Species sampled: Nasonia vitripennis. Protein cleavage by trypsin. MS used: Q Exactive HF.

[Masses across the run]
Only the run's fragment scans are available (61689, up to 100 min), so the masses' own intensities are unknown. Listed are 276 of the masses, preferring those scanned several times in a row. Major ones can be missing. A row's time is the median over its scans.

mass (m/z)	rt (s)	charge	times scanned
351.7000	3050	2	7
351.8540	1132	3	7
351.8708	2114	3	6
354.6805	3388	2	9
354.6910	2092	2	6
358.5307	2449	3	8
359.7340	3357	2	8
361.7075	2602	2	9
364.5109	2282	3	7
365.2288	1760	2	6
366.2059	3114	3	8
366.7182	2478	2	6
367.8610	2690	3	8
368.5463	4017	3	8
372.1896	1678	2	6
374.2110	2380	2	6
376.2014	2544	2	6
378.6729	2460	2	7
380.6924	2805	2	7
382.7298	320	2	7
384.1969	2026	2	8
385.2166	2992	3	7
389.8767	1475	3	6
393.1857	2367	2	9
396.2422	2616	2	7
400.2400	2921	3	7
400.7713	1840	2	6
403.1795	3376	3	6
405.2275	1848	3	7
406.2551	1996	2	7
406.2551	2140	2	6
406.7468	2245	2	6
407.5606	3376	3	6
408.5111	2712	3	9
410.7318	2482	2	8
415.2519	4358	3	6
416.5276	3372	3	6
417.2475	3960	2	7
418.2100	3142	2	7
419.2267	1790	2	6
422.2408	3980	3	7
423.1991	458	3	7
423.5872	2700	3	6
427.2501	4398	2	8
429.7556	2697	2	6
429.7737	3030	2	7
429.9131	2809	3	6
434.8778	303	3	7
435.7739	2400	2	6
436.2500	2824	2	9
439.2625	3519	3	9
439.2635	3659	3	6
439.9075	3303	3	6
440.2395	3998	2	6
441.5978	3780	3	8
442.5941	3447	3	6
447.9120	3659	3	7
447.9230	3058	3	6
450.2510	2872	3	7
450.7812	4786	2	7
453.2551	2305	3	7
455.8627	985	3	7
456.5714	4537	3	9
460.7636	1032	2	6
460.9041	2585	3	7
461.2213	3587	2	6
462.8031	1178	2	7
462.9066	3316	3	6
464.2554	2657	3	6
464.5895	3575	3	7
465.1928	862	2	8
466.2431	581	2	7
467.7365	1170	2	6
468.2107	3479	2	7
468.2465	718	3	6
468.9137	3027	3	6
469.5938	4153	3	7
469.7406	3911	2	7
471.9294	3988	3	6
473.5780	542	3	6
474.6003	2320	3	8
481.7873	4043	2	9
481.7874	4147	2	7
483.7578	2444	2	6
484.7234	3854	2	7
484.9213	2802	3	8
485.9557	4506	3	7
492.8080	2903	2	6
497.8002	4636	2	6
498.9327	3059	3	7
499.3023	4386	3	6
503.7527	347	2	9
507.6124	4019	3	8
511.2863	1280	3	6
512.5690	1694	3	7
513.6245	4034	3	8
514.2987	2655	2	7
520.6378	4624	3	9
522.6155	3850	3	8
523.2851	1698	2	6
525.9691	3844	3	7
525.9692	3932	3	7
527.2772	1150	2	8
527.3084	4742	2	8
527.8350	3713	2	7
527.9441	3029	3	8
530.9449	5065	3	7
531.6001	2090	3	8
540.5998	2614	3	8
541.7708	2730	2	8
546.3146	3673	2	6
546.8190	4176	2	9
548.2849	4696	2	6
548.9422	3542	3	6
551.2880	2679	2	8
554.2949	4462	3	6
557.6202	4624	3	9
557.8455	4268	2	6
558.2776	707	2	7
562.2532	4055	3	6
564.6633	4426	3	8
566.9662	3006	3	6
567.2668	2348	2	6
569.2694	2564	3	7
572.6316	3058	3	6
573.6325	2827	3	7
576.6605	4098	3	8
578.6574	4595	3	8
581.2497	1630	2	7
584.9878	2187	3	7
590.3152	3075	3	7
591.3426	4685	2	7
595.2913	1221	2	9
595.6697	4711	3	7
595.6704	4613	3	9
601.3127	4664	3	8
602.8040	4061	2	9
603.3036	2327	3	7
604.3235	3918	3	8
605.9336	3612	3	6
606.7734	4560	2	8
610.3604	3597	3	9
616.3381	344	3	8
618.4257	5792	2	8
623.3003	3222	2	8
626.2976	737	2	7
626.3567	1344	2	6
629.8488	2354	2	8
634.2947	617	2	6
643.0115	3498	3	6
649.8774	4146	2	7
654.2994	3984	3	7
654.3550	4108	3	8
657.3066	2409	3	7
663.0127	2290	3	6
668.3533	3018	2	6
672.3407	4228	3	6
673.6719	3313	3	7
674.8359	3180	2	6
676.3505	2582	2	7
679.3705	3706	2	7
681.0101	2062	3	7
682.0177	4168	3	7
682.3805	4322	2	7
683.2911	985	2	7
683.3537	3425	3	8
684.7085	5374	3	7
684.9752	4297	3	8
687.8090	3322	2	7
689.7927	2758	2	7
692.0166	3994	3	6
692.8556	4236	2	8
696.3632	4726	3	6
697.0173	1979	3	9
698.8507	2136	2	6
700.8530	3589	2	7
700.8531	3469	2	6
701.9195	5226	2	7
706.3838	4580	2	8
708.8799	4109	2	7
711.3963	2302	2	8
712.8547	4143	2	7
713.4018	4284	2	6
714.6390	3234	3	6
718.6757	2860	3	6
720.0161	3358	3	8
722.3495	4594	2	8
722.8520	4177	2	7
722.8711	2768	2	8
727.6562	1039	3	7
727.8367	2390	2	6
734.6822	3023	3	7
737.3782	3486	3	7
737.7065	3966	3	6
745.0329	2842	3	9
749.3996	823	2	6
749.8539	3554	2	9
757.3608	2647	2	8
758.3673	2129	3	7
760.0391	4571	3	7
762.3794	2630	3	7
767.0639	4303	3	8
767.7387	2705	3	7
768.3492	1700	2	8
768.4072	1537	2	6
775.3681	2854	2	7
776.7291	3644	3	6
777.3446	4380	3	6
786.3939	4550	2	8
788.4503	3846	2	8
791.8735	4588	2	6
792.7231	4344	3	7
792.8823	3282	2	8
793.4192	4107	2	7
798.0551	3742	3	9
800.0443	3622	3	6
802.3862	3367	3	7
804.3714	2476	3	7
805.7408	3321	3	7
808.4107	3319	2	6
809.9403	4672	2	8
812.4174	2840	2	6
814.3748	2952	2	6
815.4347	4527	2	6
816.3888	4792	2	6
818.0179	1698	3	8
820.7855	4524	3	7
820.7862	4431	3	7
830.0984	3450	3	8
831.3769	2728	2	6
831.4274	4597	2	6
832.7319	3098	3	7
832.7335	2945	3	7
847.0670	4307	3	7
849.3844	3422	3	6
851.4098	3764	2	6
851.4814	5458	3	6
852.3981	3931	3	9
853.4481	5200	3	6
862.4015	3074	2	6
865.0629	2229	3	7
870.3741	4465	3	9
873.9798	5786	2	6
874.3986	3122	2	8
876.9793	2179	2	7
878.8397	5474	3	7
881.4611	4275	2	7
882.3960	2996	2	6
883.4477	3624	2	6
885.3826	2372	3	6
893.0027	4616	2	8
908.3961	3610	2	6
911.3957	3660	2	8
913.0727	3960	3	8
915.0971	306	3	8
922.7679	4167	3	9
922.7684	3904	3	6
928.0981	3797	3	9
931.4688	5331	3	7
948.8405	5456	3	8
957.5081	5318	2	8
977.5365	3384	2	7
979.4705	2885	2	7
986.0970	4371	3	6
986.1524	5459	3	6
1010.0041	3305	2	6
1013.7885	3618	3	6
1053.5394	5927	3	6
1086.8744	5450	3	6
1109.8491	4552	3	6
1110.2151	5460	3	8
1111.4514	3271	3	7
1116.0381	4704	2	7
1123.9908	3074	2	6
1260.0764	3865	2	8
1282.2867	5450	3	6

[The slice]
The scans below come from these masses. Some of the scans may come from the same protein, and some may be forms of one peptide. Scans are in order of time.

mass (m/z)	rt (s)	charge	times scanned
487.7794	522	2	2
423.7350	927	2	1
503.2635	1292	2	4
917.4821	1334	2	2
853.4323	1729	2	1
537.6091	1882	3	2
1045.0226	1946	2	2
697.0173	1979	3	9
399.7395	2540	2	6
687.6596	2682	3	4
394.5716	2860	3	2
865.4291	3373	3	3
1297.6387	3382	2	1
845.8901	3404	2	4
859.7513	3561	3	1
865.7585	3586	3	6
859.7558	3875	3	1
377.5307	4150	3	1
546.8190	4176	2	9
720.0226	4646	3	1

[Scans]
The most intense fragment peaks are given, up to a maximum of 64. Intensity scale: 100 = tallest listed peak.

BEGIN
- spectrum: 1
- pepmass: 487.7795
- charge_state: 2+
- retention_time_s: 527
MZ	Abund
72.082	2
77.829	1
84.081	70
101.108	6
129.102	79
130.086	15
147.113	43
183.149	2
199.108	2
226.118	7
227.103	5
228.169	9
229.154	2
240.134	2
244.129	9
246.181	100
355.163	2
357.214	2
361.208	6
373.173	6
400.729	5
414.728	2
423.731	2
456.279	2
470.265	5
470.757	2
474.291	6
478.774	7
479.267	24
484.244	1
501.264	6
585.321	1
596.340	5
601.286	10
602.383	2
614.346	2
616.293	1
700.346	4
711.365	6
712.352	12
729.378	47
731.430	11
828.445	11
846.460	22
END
Assigned peaks: 147.113 is y1 | 246.181 is y2 | 361.208 is y3 | 474.291 is y4 | 602.383 is y5 | 731.430 is y6 | 846.460 is y7 | 423.731 is y7++ | 244.129 is b2 | 373.173 is b3 | 501.264 is b4 | 614.346 is b5 | 729.378 is b6 | 828.445 is b7 | 414.728 is b7++ | 129.102 is y1-H2O | 130.086 is y1-NH3 | 228.169 is y2-H2O | 229.154 is y2-NH3 | 456.279 is y4-H2O | 357.214 is y6-H2O++ | 226.118 is b2-H2O | 227.103 is b2-NH3 | 355.163 is b3-H2O | 484.244 is b4-NH3 | 596.340 is b5-H2O | 711.365 is b6-H2O | 712.352 is b6-NH3 | 101.108 is a1 | 478.774 is precursor-H2O++ | 479.267 is precursor-NH3++ | 72.082 is imm V | 84.081 is imm K-NH3
Sequence: KDEKLDVK [0.99]

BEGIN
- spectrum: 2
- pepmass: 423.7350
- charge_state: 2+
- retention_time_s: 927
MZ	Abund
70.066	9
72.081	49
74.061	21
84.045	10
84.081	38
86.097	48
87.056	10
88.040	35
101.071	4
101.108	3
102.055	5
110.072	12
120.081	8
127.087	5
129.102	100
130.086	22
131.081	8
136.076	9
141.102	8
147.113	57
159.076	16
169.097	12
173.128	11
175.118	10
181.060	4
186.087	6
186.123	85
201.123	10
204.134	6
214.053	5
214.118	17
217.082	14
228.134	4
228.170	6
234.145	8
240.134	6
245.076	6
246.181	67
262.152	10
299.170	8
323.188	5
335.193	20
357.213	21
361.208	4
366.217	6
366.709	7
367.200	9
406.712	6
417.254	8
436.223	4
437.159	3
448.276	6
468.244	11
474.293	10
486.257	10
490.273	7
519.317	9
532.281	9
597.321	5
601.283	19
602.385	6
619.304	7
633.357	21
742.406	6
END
Compared with scan 1, the neutral mass is about 128.09 Da lighter. Shared peaks include scan 1's y1, y2, y3, y4 and y5. Shifted by that mass: scan 1's b3 to 245.076 (b2 here), b5 to 486.257 (b4 here), b6 to 601.283 (b5 here).
Assigned peaks: 147.113 is y1 | 246.181 is y2 | 361.208 is y3 | 474.293 is y4 | 602.385 is y5 | 366.217 is y6++ | 245.076 is b2 | 486.257 is b4 | 601.283 is b5 | 129.102 is y1-H2O | 130.086 is y1-NH3 | 228.170 is y2-H2O | 357.213 is y6-H2O++ | 468.244 is b4-H2O | 88.040 is a1 | 217.082 is a2 | 72.081 is imm V | 84.045 is imm E-H2O | 84.081 is imm K-NH3 | 86.097 is imm L/I | 101.108 is imm K | 102.055 is imm E
Sequence: DEKLDVK [0.90]

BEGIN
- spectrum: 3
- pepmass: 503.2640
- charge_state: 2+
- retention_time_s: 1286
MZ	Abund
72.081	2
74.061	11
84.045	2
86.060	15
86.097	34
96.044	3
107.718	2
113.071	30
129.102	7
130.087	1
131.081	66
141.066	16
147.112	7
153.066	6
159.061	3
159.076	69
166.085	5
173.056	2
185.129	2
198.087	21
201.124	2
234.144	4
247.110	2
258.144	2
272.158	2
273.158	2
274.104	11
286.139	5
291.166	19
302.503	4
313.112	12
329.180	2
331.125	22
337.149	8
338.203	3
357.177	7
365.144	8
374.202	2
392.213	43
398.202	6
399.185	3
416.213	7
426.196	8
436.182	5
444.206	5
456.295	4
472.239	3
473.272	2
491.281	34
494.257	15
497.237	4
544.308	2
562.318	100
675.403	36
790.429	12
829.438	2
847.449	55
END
Assigned peaks: 147.112 is y1 | 234.144 is y2 | 291.166 is y3 | 392.213 is y4 | 491.281 is y5 | 562.318 is y6 | 675.403 is y7 | 338.203 is y7++ | 790.429 is y8 | 847.449 is y9 | 159.076 is b2 | 331.125 is b4 | 444.206 is b5 | 129.102 is y1-H2O | 130.087 is y1-NH3 | 273.158 is y3-H2O | 374.202 is y4-H2O | 473.272 is y5-H2O | 544.308 is y6-H2O | 829.438 is y9-H2O | 141.066 is b2-H2O | 198.087 is b3-H2O | 313.112 is b4-H2O | 426.196 is b5-H2O | 497.237 is b6-H2O | 131.081 is a2 | 416.213 is a5 | 494.257 is precursor-H2O++ | 173.056 is internal GD | 185.129 is internal IA | 201.124 is internal VT | 258.144 is internal VTG | 272.158 is internal AVT | 274.104 is internal TGD | 286.139 is internal GDI | 329.180 is internal AVTG | 357.177 is internal GDIA | 72.081 is imm V | 74.061 is imm T | 86.097 is imm L/I
Sequence: GTGDIAVTGSK [0.99]

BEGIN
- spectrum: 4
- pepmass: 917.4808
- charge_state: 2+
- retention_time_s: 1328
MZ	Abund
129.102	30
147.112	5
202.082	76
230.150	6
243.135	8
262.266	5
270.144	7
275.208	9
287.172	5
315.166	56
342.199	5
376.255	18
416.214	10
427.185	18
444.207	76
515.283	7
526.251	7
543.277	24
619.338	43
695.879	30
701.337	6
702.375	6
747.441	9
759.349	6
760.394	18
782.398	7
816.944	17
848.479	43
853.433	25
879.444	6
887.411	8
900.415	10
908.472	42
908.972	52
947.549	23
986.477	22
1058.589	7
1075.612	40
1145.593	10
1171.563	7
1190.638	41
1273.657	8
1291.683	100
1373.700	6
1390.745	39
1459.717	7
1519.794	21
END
Assigned peaks: 147.112 is y1 | 275.208 is y2 | 376.255 is y3 | 619.338 is y6 | 747.441 is y7 | 848.479 is y8 | 947.549 is y9 | 1075.612 is y10 | 1190.638 is y11 | 1291.683 is y12 | 1390.745 is y13 | 695.879 is y13++ | 1519.794 is y14 | 760.394 is y14++ | 816.944 is y15++ | 202.082 is b2 | 315.166 is b3 | 444.207 is b4 | 543.277 is b5 | 759.349 is b7 | 887.411 is b8 | 986.477 is b9 | 129.102 is y1-H2O | 1058.589 is y10-NH3 | 427.185 is b4-NH3 | 526.251 is b5-NH3 | 287.172 is a3 | 416.214 is a4 | 515.283 is a5 | 908.472 is precursor-H2O++ | 908.972 is precursor-NH3++ | 230.150 is internal TK | 243.135 is internal LE | 342.199 is internal LEV
Sequence: SNLEVTDQVTKGGETKK [0.99]

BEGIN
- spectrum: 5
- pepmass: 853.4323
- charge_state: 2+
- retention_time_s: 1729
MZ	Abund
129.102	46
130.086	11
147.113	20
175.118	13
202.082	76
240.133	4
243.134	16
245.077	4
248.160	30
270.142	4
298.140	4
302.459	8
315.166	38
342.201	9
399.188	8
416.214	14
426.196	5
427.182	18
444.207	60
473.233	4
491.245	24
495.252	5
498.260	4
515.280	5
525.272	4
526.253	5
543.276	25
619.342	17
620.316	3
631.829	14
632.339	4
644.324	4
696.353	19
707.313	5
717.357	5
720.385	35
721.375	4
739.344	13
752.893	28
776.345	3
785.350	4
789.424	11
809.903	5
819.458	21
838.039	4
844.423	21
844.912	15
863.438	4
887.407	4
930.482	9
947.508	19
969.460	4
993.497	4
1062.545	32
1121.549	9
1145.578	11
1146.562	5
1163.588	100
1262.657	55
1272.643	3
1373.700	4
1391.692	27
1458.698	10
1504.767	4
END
Against scan 4, this peptide measures about 128.10 Da lighter. Shared peaks include that scan's b2, b3, b4, b5, b8 and y1. Moved by the same mass: that scan's y3 to 248.160 (y2 here), y6 to 491.245 (y5 here), y7 to 619.342 (y6 here), y8 to 720.385 (y7 here), y9 to 819.458 (y8 here).
Assigned peaks: 147.113 is y1 | 248.160 is y2 | 491.245 is y5 | 619.342 is y6 | 720.385 is y7 | 819.458 is y8 | 947.508 is y9 | 1062.545 is y10 | 1163.588 is y11 | 1262.657 is y12 | 631.829 is y12++ | 1391.692 is y13 | 696.353 is y13++ | 1504.767 is y14 | 752.893 is y14++ | 202.082 is b2 | 315.166 is b3 | 444.207 is b4 | 543.276 is b5 | 644.324 is b6 | 887.407 is b8 | 1272.643 is b12 | 1458.698 is b14 | 129.102 is y1-H2O | 130.086 is y1-NH3 | 416.214 is y4-H2O | 473.233 is y5-H2O | 930.482 is y9-NH3 | 1145.578 is y11-H2O | 1146.562 is y11-NH3 | 1373.700 is y13-H2O | 298.140 is b3-NH3 | 426.196 is b4-H2O | 427.182 is b4-NH3 | 525.272 is b5-H2O | 526.253 is b5-NH3 | 969.460 is b9-NH3 | 515.280 is a5 | 844.423 is precursor-H2O++ | 844.912 is precursor-NH3++ | 243.134 is internal LE | 342.201 is internal LEV
Sequence: SNLEVTDQVTKGGETK [0.99]

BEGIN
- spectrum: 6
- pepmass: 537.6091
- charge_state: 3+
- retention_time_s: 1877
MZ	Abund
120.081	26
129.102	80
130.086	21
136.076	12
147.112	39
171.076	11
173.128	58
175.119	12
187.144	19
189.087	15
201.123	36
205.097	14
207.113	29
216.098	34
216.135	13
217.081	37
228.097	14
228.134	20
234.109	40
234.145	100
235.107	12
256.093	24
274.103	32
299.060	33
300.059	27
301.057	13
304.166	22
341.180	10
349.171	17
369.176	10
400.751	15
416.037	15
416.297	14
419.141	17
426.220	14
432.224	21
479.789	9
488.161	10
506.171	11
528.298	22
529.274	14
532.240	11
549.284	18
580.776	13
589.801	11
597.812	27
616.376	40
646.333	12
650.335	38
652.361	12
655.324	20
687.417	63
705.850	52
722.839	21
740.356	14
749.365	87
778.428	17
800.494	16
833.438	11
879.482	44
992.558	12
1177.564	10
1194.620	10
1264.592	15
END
Assigned peaks: 147.112 is y1 | 234.145 is y2 | 349.171 is y3 | 549.284 is y5 | 650.335 is y6 | 778.428 is y7 | 879.482 is y8 | 992.558 is y9 | 1194.620 is y11 | 597.812 is y11++ | 655.324 is y12++ | 705.850 is y13++ | 749.365 is y14++ | 201.123 is b2 | 129.102 is y1-H2O | 130.086 is y1-NH3 | 216.135 is y2-H2O | 740.356 is y14-H2O++ | 173.128 is a2 | 171.076 is internal ST-H2O | 189.087 is internal ST | 217.081 is internal TD | 419.141 is internal TDSD
Sequence: ISTDSDITKTSIDSK [0.99]
Apparently also in the isolation window: DGTLAAELRK/2 at m/z 537.30, with 274.103 is b3 | 416.297 is y3 | 616.376 is y5 | 687.417 is y6 | 800.494 is y7

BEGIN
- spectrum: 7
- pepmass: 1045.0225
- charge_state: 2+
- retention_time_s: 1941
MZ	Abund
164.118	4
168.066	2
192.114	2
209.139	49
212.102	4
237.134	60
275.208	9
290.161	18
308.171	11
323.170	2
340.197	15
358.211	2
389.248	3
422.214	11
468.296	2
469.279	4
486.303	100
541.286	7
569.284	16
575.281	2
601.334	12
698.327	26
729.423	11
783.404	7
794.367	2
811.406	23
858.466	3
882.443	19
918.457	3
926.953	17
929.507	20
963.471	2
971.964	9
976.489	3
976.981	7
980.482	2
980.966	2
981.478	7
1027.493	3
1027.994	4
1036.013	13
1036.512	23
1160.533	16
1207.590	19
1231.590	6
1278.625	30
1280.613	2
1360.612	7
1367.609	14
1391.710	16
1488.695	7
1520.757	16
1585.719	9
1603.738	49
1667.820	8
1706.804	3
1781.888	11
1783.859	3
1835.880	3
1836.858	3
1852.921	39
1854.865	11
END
Assigned peaks: 275.208 is y2 | 389.248 is y3 | 486.303 is y4 | 601.334 is y5 | 729.423 is y6 | 858.466 is y7 | 929.507 is y8 | 1207.590 is y10 | 1278.625 is y11 | 1391.710 is y12 | 1520.757 is y13 | 1667.820 is y14 | 1781.888 is y15 | 1852.921 is y16 | 926.953 is y16++ | 976.489 is y17++ | 237.134 is b2 | 308.171 is b3 | 422.214 is b4 | 569.284 is b5 | 698.327 is b6 | 811.406 is b7 | 882.443 is b8 | 1160.533 is b10 | 1360.612 is b12 | 1488.695 is b13 | 1603.738 is b14 | 971.964 is b17++ | 469.279 is y4-NH3 | 1835.880 is y16-NH3 | 290.161 is b3-H2O | 1027.493 is b9-H2O | 1585.719 is b14-H2O | 209.139 is a2 | 541.286 is a5 | 1036.013 is precursor-H2O++ | 1036.512 is precursor-NH3++ | 212.102 is internal PN | 340.197 is internal PNK
Sequence: HVANFEIAYDAEKDPNKK [0.99]

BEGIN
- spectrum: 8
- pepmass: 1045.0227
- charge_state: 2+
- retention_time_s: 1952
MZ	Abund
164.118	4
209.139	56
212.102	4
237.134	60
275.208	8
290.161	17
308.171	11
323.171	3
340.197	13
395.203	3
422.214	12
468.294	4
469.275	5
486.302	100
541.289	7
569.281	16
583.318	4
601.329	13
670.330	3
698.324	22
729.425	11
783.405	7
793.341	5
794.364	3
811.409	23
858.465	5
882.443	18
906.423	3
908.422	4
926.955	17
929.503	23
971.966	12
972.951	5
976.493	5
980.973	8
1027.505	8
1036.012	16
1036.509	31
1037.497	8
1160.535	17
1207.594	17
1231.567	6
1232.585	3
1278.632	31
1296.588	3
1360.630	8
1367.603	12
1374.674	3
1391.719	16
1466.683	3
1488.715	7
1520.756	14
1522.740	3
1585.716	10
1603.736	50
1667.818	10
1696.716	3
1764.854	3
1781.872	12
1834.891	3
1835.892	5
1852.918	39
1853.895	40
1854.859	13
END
Same precursor as scan 7 and at about the same time. Shared peaks include scan 7's y11, y12, y13, y14, y15, y16, y16++ and y17++.
Assigned peaks: 275.208 is y2 | 486.302 is y4 | 601.329 is y5 | 729.425 is y6 | 858.465 is y7 | 929.503 is y8 | 1207.594 is y10 | 1278.632 is y11 | 1391.719 is y12 | 1520.756 is y13 | 1667.818 is y14 | 1781.872 is y15 | 1852.918 is y16 | 926.955 is y16++ | 976.493 is y17++ | 237.134 is b2 | 308.171 is b3 | 422.214 is b4 | 569.281 is b5 | 698.324 is b6 | 811.409 is b7 | 882.443 is b8 | 1160.535 is b10 | 1231.567 is b11 | 1488.715 is b13 | 1603.736 is b14 | 971.966 is b17++ | 468.294 is y4-H2O | 469.275 is y4-NH3 | 583.318 is y5-H2O | 1764.854 is y15-NH3 | 1834.891 is y16-H2O | 1835.892 is y16-NH3 | 290.161 is b3-H2O | 1027.505 is b9-H2O | 1585.716 is b14-H2O | 209.139 is a2 | 541.289 is a5 | 670.330 is a6 | 1036.012 is precursor-H2O++ | 1036.509 is precursor-NH3++ | 212.102 is internal PN | 340.197 is internal PNK
Sequence: HVANFEIAYDAEKDPNKK [0.99]

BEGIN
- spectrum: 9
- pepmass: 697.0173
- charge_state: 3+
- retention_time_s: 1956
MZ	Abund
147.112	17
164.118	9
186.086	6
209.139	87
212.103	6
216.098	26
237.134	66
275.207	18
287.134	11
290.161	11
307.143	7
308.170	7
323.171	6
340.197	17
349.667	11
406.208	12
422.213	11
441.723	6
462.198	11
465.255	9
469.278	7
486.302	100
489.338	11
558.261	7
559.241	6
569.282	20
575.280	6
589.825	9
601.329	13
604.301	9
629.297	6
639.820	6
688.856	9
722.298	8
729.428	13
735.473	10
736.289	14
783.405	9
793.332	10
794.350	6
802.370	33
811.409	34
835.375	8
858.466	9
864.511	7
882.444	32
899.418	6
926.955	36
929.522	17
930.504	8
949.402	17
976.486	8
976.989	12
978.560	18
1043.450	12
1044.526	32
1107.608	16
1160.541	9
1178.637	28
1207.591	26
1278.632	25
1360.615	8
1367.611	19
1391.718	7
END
The same neutral mass as scan 7, in a different charge state and at about the same time. The peaks in common include scan 7's y5, y6, y7, y10, y11, y12, y16++ and y17++.
Assigned peaks: 147.112 is y1 | 275.207 is y2 | 486.302 is y4 | 601.329 is y5 | 729.428 is y6 | 858.466 is y7 | 465.255 is y8++ | 1044.526 is y9 | 1207.591 is y10 | 604.301 is y10++ | 1278.632 is y11 | 639.820 is y11++ | 1391.718 is y12 | 926.955 is y16++ | 976.486 is y17++ | 237.134 is b2 | 308.170 is b3 | 422.213 is b4 | 569.282 is b5 | 349.667 is b6++ | 811.409 is b7 | 406.208 is b7++ | 882.444 is b8 | 441.723 is b8++ | 1160.541 is b10 | 1360.615 is b12 | 802.370 is b14++ | 469.278 is y4-NH3 | 290.161 is b3-H2O | 209.139 is a2 | 186.086 is internal AN | 212.103 is internal PN | 340.197 is internal PNK | 462.198 is internal ANFE | 976.989 is y17++ iso1
Sequence: HVANFEIAYDAEKDPNKK [0.99]

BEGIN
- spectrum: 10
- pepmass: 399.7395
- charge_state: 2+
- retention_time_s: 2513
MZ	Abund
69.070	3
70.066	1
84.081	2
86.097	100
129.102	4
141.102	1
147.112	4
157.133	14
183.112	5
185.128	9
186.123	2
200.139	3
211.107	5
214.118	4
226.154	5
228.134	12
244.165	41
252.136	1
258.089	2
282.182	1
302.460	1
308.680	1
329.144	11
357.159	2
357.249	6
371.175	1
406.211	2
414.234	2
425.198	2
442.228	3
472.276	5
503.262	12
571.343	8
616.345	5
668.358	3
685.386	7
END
Assigned peaks: 147.112 is y1 | 244.165 is y2 | 357.249 is y3 | 472.276 is y4 | 571.343 is y5 | 685.386 is y6 | 228.134 is b2 | 442.228 is b4 | 129.102 is y1-H2O | 226.154 is y2-H2O | 668.358 is y6-NH3 | 211.107 is b2-NH3 | 425.198 is b4-NH3 | 200.139 is a2 | 414.234 is a4 | 186.123 is internal NV-CO | 214.118 is internal NV | 329.144 is internal NVD | 70.066 is imm P | 84.081 is imm K-NH3 | 86.097 is imm L/I
Sequence: INVDIPK [0.99]

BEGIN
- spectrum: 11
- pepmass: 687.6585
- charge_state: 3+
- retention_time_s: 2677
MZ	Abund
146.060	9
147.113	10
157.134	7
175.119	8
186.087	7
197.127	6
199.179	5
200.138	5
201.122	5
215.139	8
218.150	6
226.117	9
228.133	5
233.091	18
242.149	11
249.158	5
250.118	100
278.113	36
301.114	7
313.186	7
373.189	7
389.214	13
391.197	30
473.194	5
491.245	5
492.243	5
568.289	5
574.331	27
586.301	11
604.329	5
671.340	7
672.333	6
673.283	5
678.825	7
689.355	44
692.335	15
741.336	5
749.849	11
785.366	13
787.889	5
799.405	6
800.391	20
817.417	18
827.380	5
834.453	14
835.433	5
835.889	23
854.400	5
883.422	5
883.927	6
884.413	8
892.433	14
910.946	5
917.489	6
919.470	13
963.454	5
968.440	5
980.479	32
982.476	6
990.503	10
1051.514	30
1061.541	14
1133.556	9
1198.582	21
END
Assigned peaks: 147.113 is y1 | 218.150 is y2 | 389.214 is y4 | 574.331 is y6 | 689.355 is y7 | 817.417 is y8 | 980.479 is y9 | 1051.514 is y10 | 1198.582 is y11 | 692.335 is y13++ | 749.849 is y14++ | 785.366 is y15++ | 835.889 is y16++ | 892.433 is y17++ | 278.113 is b2 | 391.197 is b3 | 492.243 is b4 | 200.138 is y2-H2O | 201.122 is y2-NH3 | 672.333 is y7-NH3 | 800.391 is y8-NH3 | 963.454 is y9-NH3 | 741.336 is y14-NH3++ | 827.380 is y16-NH3++ | 883.422 is y17-H2O++ | 883.927 is y17-NH3++ | 373.189 is b3-H2O | 250.118 is a2 | 186.087 is internal GQ | 197.127 is internal LT-H2O | 215.139 is internal LT | 301.114 is internal DGQ
Sequence: NYLTADGQFAYQN(deam)GKGNAK [0.99]

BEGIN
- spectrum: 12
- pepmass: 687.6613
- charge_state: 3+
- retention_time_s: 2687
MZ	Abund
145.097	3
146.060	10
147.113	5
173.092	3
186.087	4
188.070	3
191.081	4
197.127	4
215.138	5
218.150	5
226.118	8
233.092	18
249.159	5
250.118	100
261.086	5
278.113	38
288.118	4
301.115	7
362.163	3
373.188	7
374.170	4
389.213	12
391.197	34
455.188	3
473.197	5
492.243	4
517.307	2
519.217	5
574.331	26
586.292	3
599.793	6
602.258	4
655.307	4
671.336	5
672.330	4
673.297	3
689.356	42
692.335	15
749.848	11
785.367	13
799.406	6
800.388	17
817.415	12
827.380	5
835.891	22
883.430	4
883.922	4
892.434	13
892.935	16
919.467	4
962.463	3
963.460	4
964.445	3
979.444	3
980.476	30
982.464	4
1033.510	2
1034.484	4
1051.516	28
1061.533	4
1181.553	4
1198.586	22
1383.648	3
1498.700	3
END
The same precursor as scan 11 and at about the same time. Recurring here: that scan's y9, y10, y11, y13++, y14++, y15++, y16++ and y17++.
Assigned peaks: 147.113 is y1 | 218.150 is y2 | 389.213 is y4 | 517.307 is y5 | 574.331 is y6 | 689.356 is y7 | 817.415 is y8 | 980.476 is y9 | 1051.516 is y10 | 1198.586 is y11 | 599.793 is y11++ | 692.335 is y13++ | 1498.700 is y14 | 749.848 is y14++ | 785.367 is y15++ | 835.891 is y16++ | 892.434 is y17++ | 278.113 is b2 | 391.197 is b3 | 492.243 is b4 | 672.330 is y7-NH3 | 800.388 is y8-NH3 | 963.460 is y9-NH3 | 1034.484 is y10-NH3 | 1181.553 is y11-NH3 | 655.307 is y12-NH3++ | 827.380 is y16-NH3++ | 883.430 is y17-H2O++ | 883.922 is y17-NH3++ | 261.086 is b2-NH3 | 373.188 is b3-H2O | 374.170 is b3-NH3 | 250.118 is a2 | 145.097 is internal TA-CO | 173.092 is internal TA | 186.087 is internal GQ | 197.127 is internal LT-H2O | 215.138 is internal LT | 288.118 is internal TAD | 301.115 is internal DGQ | 892.935 is y17++ iso1
Sequence: NYLTADGQFAYQN(deam)GKGNAK [0.99]

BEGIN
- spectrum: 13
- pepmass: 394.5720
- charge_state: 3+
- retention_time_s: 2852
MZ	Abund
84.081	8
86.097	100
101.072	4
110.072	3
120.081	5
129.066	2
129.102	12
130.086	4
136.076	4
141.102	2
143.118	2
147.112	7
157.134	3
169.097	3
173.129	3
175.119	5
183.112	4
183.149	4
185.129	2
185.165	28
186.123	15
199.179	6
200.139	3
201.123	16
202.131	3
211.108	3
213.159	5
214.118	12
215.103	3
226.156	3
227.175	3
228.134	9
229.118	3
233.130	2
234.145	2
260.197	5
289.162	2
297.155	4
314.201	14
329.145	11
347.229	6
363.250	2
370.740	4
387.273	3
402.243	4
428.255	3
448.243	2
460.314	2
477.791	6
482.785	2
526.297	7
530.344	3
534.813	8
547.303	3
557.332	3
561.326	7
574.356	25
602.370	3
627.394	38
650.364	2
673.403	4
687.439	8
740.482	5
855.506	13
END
Relative to scan 10, this peptide measures about 383.23 Da heavier. Recurring here: scan 10's b2. Moved by the same mass: scan 10's y1 to 530.344 (y4 here), y2 to 627.394 (y5 here), y3 to 740.482 (y6 here), y4 to 855.506 (y7 here).
Assigned peaks: 175.119 is y1 | 289.162 is y2 | 402.243 is y3 | 530.344 is y4 | 627.394 is y5 | 314.201 is y5++ | 740.482 is y6 | 370.740 is y6++ | 855.506 is y7 | 428.255 is y7++ | 477.791 is y8++ | 534.813 is y9++ | 228.134 is b2 | 526.297 is y9-NH3++ | 211.108 is b2-NH3 | 200.139 is a2 | 186.123 is internal NV-CO | 201.123 is internal DI-CO | 214.118 is internal NV | 215.103 is internal VD | 226.156 is internal PK | 229.118 is internal DI | 329.145 is internal NVD | 84.081 is imm K-NH3 | 86.097 is imm L/I
Sequence: INVDIPKINR [0.99]

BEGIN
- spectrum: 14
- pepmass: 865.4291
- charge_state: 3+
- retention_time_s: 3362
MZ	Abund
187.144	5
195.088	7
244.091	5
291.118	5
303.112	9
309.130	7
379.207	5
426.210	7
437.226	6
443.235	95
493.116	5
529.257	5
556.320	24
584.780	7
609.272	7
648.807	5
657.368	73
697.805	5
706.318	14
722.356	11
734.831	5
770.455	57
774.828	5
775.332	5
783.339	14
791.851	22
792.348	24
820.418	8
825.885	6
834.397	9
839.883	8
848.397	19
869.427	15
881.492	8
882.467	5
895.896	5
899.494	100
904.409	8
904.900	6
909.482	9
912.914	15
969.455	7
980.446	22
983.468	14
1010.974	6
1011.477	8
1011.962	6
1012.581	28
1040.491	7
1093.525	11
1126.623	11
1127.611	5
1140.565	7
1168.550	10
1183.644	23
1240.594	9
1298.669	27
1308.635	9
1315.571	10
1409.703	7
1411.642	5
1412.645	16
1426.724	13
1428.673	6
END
Assigned peaks: 443.235 is y4 | 556.320 is y5 | 657.368 is y6 | 770.455 is y7 | 899.494 is y8 | 1012.581 is y9 | 1126.623 is y10 | 1183.644 is y11 | 1298.669 is y12 | 1426.724 is y13 | 309.130 is b3 | 437.226 is b4 | 609.272 is b6 | 722.356 is b7 | 869.427 is b8 | 983.468 is b9 | 1040.491 is b10 | 1168.550 is b11 | 584.780 is b11++ | 648.807 is b12++ | 1411.642 is b13 | 706.318 is b13++ | 734.831 is b14++ | 791.851 is b15++ | 848.397 is b16++ | 912.914 is b17++ | 969.455 is b18++ | 426.210 is y4-NH3 | 881.492 is y8-H2O | 882.467 is y8-NH3 | 1409.703 is y13-NH3 | 291.118 is b3-H2O | 697.805 is b13-NH3++ | 783.339 is b15-NH3++ | 839.883 is b16-NH3++ | 904.409 is b17-NH3++ | 1010.974 is b19-H2O++ | 1011.477 is b19-NH3++ | 244.091 is internal QD | 792.348 is b15++ iso1
Sequence: GNHKGDLFNGQQDGNIEITLPNGR [0.99]

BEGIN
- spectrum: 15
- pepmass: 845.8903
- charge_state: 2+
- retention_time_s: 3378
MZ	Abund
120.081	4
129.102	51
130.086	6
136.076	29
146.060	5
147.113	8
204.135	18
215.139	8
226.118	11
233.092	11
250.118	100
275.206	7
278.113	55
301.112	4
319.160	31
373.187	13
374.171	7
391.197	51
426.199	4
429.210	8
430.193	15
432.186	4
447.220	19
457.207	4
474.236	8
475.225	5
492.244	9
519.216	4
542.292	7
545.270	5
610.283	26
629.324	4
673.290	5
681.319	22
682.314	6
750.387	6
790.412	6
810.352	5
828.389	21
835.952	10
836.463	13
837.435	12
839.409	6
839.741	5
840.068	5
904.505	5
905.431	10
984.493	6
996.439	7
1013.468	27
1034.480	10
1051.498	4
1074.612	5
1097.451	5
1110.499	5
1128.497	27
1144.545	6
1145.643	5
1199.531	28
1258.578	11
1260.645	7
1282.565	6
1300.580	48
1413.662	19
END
Compared with scan 11, this peptide measures about 370.19 Da lighter. Recurring here: scan 11's b2, b3, b4 and y1. Shifted by that mass: scan 11's y7 to 319.160 (y3 here), y8 to 447.220 (y4 here), y9 to 610.283 (y5 here), y10 to 681.319 (y6 here), y11 to 828.389 (y7 here).
Assigned peaks: 147.113 is y1 | 204.135 is y2 | 319.160 is y3 | 447.220 is y4 | 610.283 is y5 | 681.319 is y6 | 828.389 is y7 | 1013.468 is y9 | 1128.497 is y10 | 1199.531 is y11 | 1300.580 is y12 | 1413.662 is y13 | 278.113 is b2 | 391.197 is b3 | 492.244 is b4 | 129.102 is y1-H2O | 130.086 is y1-NH3 | 429.210 is y4-H2O | 430.193 is y4-NH3 | 996.439 is y9-NH3 | 1282.565 is y12-H2O | 373.187 is b3-H2O | 374.171 is b3-NH3 | 474.236 is b4-H2O | 545.270 is b5-H2O | 250.118 is a2 | 215.139 is internal LT | 301.112 is internal DGQ | 120.081 is imm F | 136.076 is imm Y
Sequence: NYLTADGQFAYQN(deam)GK [0.99]

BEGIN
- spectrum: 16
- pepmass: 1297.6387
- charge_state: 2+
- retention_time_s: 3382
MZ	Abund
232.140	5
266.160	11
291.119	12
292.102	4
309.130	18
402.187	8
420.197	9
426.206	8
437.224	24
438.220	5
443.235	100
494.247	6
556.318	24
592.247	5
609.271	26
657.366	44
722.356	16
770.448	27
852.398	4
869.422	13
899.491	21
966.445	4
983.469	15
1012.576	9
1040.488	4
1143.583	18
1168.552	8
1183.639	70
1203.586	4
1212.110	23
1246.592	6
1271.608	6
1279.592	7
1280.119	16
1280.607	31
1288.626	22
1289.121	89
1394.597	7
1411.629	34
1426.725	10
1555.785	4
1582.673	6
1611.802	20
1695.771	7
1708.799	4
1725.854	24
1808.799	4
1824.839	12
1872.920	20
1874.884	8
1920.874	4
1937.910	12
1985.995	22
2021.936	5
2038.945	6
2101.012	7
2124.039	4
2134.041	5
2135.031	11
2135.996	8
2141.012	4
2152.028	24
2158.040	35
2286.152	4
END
Same neutral mass as scan 14, in a different charge state and at about the same time. The peaks in common include that scan's y4, y5, y6, y7, y8, y9, y11 and y13.
Assigned peaks: 232.140 is y2 | 443.235 is y4 | 556.318 is y5 | 657.366 is y6 | 770.448 is y7 | 899.491 is y8 | 1012.576 is y9 | 1183.639 is y11 | 1426.725 is y13 | 1611.802 is y15 | 1725.854 is y16 | 1872.920 is y17 | 1985.995 is y18 | 2101.012 is y19 | 2158.040 is y20 | 2286.152 is y21 | 1143.583 is y21++ | 1212.110 is y22++ | 309.130 is b3 | 437.224 is b4 | 494.247 is b5 | 609.271 is b6 | 722.356 is b7 | 869.422 is b8 | 983.469 is b9 | 1040.488 is b10 | 1168.552 is b11 | 1411.629 is b13 | 1582.673 is b15 | 1695.771 is b16 | 1824.839 is b17 | 1937.910 is b18 | 2038.945 is b19 | 2152.028 is b20 | 426.206 is y4-NH3 | 1708.799 is y16-NH3 | 2141.012 is y20-NH3 | 1203.586 is y22-NH3++ | 291.119 is b3-H2O | 292.102 is b3-NH3 | 420.197 is b4-NH3 | 592.247 is b6-NH3 | 852.398 is b8-NH3 | 966.445 is b9-NH3 | 1279.592 is b12-NH3 | 1394.597 is b13-NH3 | 1920.874 is b18-NH3 | 2021.936 is b19-NH3 | 2134.041 is b20-H2O | 2135.031 is b20-NH3 | 2124.039 is a20 | 1288.626 is precursor-H2O++ | 1289.121 is precursor-NH3++ | 266.160 is internal HK
Sequence: GNHKGDLFNGQQDGNIEITLPNGR [0.99]

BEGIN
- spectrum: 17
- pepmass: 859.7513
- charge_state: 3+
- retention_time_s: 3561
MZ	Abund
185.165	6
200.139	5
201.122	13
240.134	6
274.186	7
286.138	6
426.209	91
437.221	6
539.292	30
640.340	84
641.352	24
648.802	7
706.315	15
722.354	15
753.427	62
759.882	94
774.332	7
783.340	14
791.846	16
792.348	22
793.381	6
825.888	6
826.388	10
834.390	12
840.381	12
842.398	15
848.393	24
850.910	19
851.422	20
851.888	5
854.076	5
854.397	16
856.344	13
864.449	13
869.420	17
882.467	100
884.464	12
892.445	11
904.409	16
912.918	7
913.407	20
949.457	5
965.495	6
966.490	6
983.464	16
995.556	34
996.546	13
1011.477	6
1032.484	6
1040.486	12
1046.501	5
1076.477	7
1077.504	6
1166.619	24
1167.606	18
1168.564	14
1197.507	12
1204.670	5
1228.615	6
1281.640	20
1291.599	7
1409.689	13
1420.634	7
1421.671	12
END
Relative to scan 16, the neutral mass is about 17.03 Da lighter. Recurring here: scan 16's b4, b7, b8, b9, b10 and b11. Shifted by that mass: that scan's y4 to 426.209, y5 to 539.292, y6 to 640.340, y7 to 753.427, y8 to 882.467.
Assigned peaks: 426.209 is y4 | 539.292 is y5 | 640.340 is y6 | 753.427 is y7 | 882.467 is y8 | 995.556 is y9 | 1166.619 is y11 | 1281.640 is y12 | 1409.689 is y13 | 437.221 is b4 | 722.354 is b7 | 869.420 is b8 | 983.464 is b9 | 1040.486 is b10 | 1168.564 is b11 | 648.802 is b12++ | 706.315 is b13++ | 791.846 is b15++ | 848.393 is b16++ | 912.918 is b17++ | 864.449 is y8-H2O | 851.422 is b8-H2O | 783.340 is b15-NH3++ | 904.409 is b17-NH3++ | 1011.477 is b19-NH3++ | 854.076 is precursor-NH3+++ | 286.138 is internal GDL | 792.348 is b15++ iso1
Sequence: GNHKGDLFNGQQDGNIEITLPN(-nh3)GR [0.70]

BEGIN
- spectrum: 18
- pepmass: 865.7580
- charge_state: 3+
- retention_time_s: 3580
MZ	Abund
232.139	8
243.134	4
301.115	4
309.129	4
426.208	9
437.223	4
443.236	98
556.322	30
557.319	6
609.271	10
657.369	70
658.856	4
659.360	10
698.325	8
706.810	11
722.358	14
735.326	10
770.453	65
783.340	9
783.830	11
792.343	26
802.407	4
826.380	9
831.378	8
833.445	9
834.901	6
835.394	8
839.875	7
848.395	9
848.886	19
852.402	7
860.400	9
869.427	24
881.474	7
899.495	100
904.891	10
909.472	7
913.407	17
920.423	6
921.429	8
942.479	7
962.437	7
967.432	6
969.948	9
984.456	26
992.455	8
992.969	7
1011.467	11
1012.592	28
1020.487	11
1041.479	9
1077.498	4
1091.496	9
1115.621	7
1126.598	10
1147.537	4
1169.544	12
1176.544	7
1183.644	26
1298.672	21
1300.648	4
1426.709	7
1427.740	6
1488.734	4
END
Compared with scan 14, this peptide measures about 0.99 Da heavier. Shared peaks include that scan's y5, y6, y7, y8, y9, y11, y12 and y13. Shifted by that mass, divided by the ion's charge: that scan's b9 to 984.456, b10 to 1041.479, b11 to 1169.544, b13++ to 706.810, b14++ to 735.326.
Assigned peaks: 232.139 is y2 | 443.236 is y4 | 556.322 is y5 | 657.369 is y6 | 770.453 is y7 | 899.495 is y8 | 1012.592 is y9 | 1183.644 is y11 | 1298.672 is y12 | 1426.709 is y13 | 309.129 is b3 | 437.223 is b4 | 609.271 is b6 | 722.358 is b7 | 869.427 is b8 | 984.456 is b9 | 1041.479 is b10 | 1169.544 is b11 | 706.810 is b13++ | 735.326 is b14++ | 792.343 is b15++ | 848.886 is b16++ | 913.407 is b17++ | 969.948 is b18++ | 1020.487 is b19++ | 426.208 is y4-NH3 | 881.474 is y8-H2O | 852.402 is b8-NH3 | 967.432 is b9-NH3 | 783.340 is b15-H2O++ | 783.830 is b15-NH3++ | 839.875 is b16-H2O++ | 904.891 is b17-NH3++ | 1011.467 is b19-H2O++ | 243.134 is internal IE | 301.115 is internal N(deam)GQ
Sequence: GNHKGDLFN(deam)GQQDGNIEITLPNGR [0.99]

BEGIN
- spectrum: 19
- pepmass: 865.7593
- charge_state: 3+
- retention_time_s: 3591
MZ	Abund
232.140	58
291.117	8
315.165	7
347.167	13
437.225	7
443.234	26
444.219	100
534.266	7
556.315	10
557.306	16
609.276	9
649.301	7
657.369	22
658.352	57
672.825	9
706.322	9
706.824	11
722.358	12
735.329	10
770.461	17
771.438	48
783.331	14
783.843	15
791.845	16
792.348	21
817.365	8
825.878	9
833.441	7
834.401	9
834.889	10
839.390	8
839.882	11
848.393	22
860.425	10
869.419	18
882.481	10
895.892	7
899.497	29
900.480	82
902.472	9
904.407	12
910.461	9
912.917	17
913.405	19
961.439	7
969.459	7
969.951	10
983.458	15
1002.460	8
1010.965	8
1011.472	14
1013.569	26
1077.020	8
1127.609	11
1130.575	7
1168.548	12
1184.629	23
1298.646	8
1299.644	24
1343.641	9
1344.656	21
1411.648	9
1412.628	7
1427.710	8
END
Same precursor as scan 18 and at about the same time. A modification may sit on another residue here, which would move the fragments between the two sites. Recurring here: that scan's b4, b6, b7, b8 and y2.
Assigned peaks: 232.140 is y2 | 347.167 is y3 | 444.219 is y4 | 557.306 is y5 | 658.352 is y6 | 771.438 is y7 | 900.480 is y8 | 1013.569 is y9 | 1127.609 is y10 | 1184.629 is y11 | 1299.644 is y12 | 1427.710 is y13 | 437.225 is b4 | 609.276 is b6 | 722.358 is b7 | 869.419 is b8 | 983.458 is b9 | 1168.548 is b11 | 1411.648 is b13 | 706.322 is b13++ | 791.845 is b15++ | 848.393 is b16++ | 912.917 is b17++ | 969.459 is b18++ | 291.117 is b3-H2O | 783.331 is b15-NH3++ | 839.390 is b16-H2O++ | 839.882 is b16-NH3++ | 904.407 is b17-NH3++ | 1010.965 is b19-H2O++ | 1011.472 is b19-NH3++ | 706.824 is b13++ iso1 | 792.348 is b15++ iso1
Sequence: GNHKGDLFNGQQDGNIEITLPN(deam)GR [0.99]

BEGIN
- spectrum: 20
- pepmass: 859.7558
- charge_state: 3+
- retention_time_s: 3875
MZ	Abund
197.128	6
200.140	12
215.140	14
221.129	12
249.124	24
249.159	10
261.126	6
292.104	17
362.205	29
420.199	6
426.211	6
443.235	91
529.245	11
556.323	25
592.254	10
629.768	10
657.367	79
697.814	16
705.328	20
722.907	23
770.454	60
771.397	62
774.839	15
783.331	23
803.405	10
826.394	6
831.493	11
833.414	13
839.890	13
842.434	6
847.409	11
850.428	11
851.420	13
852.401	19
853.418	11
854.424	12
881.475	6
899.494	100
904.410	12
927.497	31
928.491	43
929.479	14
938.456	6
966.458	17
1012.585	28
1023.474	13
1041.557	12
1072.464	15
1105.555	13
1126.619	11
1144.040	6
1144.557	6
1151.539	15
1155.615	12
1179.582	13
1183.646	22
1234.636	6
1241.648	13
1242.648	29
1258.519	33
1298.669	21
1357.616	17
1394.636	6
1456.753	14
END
Against scan 16, the neutral mass is about 17.02 Da lighter. Shared peaks include that scan's y4, y5, y6, y7, y8, y9 and y11. Shifted by that mass: scan 16's b3 to 292.104, b4 to 420.199, b6 to 592.254, b7 to 705.328, b8 to 852.401.
Assigned peaks: 443.235 is y4 | 556.323 is y5 | 657.367 is y6 | 770.454 is y7 | 899.494 is y8 | 1012.585 is y9 | 1126.619 is y10 | 1183.646 is y11 | 1298.669 is y12 | 292.104 is b3 | 420.199 is b4 | 592.254 is b6 | 705.328 is b7 | 852.401 is b8 | 966.458 is b9 | 1023.474 is b10 | 1151.539 is b11 | 1394.636 is b13 | 697.814 is b13++ | 783.331 is b15++ | 839.890 is b16++ | 904.410 is b17++ | 426.211 is y4-NH3 | 881.475 is y8-H2O | 854.424 is y16-H2O++ | 774.839 is b15-NH3++ | 938.456 is a9 | 197.128 is internal IT-H2O | 215.140 is internal IT
Sequence: GN(-nh3)HKGDLFNGQQDGNIEITLPNGR [0.70]

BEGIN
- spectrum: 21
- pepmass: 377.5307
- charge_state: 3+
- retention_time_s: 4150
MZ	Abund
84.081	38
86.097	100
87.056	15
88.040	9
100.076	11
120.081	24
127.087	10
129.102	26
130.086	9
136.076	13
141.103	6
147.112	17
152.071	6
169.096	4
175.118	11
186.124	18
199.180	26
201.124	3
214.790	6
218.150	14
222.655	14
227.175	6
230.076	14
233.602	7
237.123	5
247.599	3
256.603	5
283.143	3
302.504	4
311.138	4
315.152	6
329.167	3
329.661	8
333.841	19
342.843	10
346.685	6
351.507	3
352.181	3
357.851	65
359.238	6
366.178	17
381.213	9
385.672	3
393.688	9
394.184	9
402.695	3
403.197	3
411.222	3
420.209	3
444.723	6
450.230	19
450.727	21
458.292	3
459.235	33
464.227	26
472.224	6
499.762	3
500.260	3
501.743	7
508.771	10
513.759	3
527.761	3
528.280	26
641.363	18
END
Assigned peaks: 147.112 is y1 | 411.222 is y3 | 402.695 is y6++ | 459.235 is y7++ | 508.771 is y8++ | 129.102 is y1-H2O | 130.086 is y1-NH3 | 393.688 is y6-H2O++ | 394.184 is y6-NH3++ | 450.230 is y7-H2O++ | 450.727 is y7-NH3++ | 499.762 is y8-H2O++ | 500.260 is y8-NH3++ | 87.056 is a1 | 186.124 is a2 | 84.081 is imm K-NH3 | 86.097 is imm L/I | 136.076 is imm Y
Sequence: NVIEILTYK + a calcium ion in place of two protons (+37.947 Da) (site open) [0.90]

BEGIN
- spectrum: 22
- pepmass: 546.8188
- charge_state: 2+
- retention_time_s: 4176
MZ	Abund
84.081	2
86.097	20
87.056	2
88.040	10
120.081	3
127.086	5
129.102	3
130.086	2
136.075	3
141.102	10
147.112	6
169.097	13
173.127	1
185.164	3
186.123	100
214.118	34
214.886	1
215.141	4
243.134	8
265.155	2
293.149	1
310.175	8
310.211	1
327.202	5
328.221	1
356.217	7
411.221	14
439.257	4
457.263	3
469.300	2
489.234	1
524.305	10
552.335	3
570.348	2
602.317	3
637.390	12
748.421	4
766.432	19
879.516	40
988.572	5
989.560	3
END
Assigned peaks: 147.112 is y1 | 310.175 is y2 | 411.221 is y3 | 524.305 is y4 | 637.390 is y5 | 766.432 is y6 | 879.516 is y7 | 214.118 is b2 | 327.202 is b3 | 129.102 is y1-H2O | 130.086 is y1-NH3 | 293.149 is y2-NH3 | 748.421 is y6-H2O | 87.056 is a1 | 186.123 is a2 | 215.141 is internal LT | 243.134 is internal IE | 310.211 is internal ILT-H2O | 328.221 is internal ILT | 356.217 is internal IEI | 457.263 is internal EILT | 469.300 is internal IEIL | 84.081 is imm K-NH3 | 86.097 is imm L/I | 136.075 is imm Y
Sequence: NVIEILTYK [0.99]

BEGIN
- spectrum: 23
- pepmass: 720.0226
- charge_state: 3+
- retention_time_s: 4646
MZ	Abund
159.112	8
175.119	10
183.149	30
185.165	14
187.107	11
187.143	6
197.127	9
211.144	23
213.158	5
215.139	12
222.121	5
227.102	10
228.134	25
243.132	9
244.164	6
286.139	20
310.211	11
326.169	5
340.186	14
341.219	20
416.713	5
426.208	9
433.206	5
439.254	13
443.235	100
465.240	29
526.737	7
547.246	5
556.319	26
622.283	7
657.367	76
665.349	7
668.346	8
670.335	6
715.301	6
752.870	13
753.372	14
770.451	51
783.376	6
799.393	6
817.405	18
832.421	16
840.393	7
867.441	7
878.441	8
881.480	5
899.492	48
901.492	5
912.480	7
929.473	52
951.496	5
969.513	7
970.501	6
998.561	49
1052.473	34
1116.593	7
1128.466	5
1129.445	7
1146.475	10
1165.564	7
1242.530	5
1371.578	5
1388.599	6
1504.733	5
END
Compared with scan 16, the neutral mass is about 436.22 Da lighter. The peaks in common include that scan's y4, y5, y6, y7 and y8. Moved by the same mass: that scan's b7 to 286.139 (b3 here), b8 to 433.206 (b4 here), b9 to 547.246 (b5 here), b15 to 1146.475 (b11 here), b17 to 1388.599 (b13 here).
Assigned peaks: 175.119 is y1 | 443.235 is y4 | 222.121 is y4++ | 556.319 is y5 | 657.367 is y6 | 770.451 is y7 | 899.492 is y8 | 286.139 is b3 | 433.206 is b4 | 547.246 is b5 | 1146.475 is b11 | 1388.599 is b13 | 426.208 is y4-NH3 | 881.480 is y8-H2O | 715.301 is b7-NH3 | 1128.466 is b11-H2O | 1129.445 is b11-NH3 | 1242.530 is b12-NH3 | 1371.578 is b13-NH3 | 183.149 is internal LP-CO | 187.143 is internal IT-CO | 197.127 is internal IT-H2O | 211.144 is internal LP | 215.139 is internal IT | 228.134 is internal NI | 243.132 is internal IE
Sequence: GDLFNGQQDGNIEITLPNGR [0.99]
Apparently also in the isolation window: IVPIVEPEILPDGDHDLQR/3 at m/z 719.05, with 213.158 is b2 | 310.211 is b3 | 668.346 is y5 | 783.376 is y6 | 840.393 is y7 | 1052.473 is y9 | 1165.564 is y10 | 1504.733 is y13

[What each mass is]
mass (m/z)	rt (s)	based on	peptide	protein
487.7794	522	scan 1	KDEKLDVK	Apolipophorins (A0A7M7G5E8)
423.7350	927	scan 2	DEKLDVK	Apolipophorins (A0A7M7G5E8)
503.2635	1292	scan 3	GTGDIAVTGSK	Apolipophorins (A0A7M7G5E8)
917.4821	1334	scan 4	SNLEVTDQVTKGGETKK	Apolipophorins (A0A7M7G5E8)
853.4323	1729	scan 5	SNLEVTDQVTKGGETK	Apolipophorins (A0A7M7G5E8)
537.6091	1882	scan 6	ISTDSDITKTSIDSK	Apolipophorins (A0A7M7G5E8)
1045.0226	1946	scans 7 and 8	HVANFEIAYDAEKDPNKK	Apolipophorins (A0A7M7G5E8)
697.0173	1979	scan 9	HVANFEIAYDAEKDPNKK	Apolipophorins (A0A7M7G5E8)
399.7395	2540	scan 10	INVDIPK	Apolipophorins (A0A7M7G5E8)
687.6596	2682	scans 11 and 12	NYLTADGQFAYQN(deam)GKGNAK	Apolipophorins (A0A7M7G5E8)
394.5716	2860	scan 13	INVDIPKINR	Apolipophorins (A0A7M7G5E8)
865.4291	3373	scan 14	GNHKGDLFNGQQDGNIEITLPNGR	Apolipophorins (A0A7M7G5E8)
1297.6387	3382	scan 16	GNHKGDLFNGQQDGNIEITLPNGR	Apolipophorins (A0A7M7G5E8)
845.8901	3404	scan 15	NYLTADGQFAYQN(deam)GK	Apolipophorins (A0A7M7G5E8)
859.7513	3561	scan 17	GNHKGDLFNGQQDGNIEITLPN(-nh3)GR (uncertain)	Apolipophorins (A0A7M7G5E8), if the peptide is right
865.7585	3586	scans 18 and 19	GNHKGDLFNGQQDGNIEITLPN(deam)GR	Apolipophorins (A0A7M7G5E8)
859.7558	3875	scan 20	GN(-nh3)HKGDLFNGQQDGNIEITLPNGR (uncertain)	Apolipophorins (A0A7M7G5E8), if the peptide is right
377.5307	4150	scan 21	NVIEILTYK with a calcium ion in place of two protons (+37.947 Da) (unlocalised)	Apolipophorins (A0A7M7G5E8)
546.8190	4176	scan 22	NVIEILTYK	Apolipophorins (A0A7M7G5E8)
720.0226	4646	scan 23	GDLFNGQQDGNIEITLPNGR	Apolipophorins (A0A7M7G5E8)

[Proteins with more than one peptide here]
- Scans 1, 2, 3, 4, 5, 6, 7, 8, 9, 10, 11, 12, 13, 14, 15, 16, 18, 19, 21, 22 and 23: 14 peptides of Apolipophorins (100120378, A0A7M7G5E8). These scans cover residues 1434-1462, 1466-1494, 1497-1520, 1527-1550 and 1563-1587 of its 3385 residues. Scans 17 and 20 may belong here too.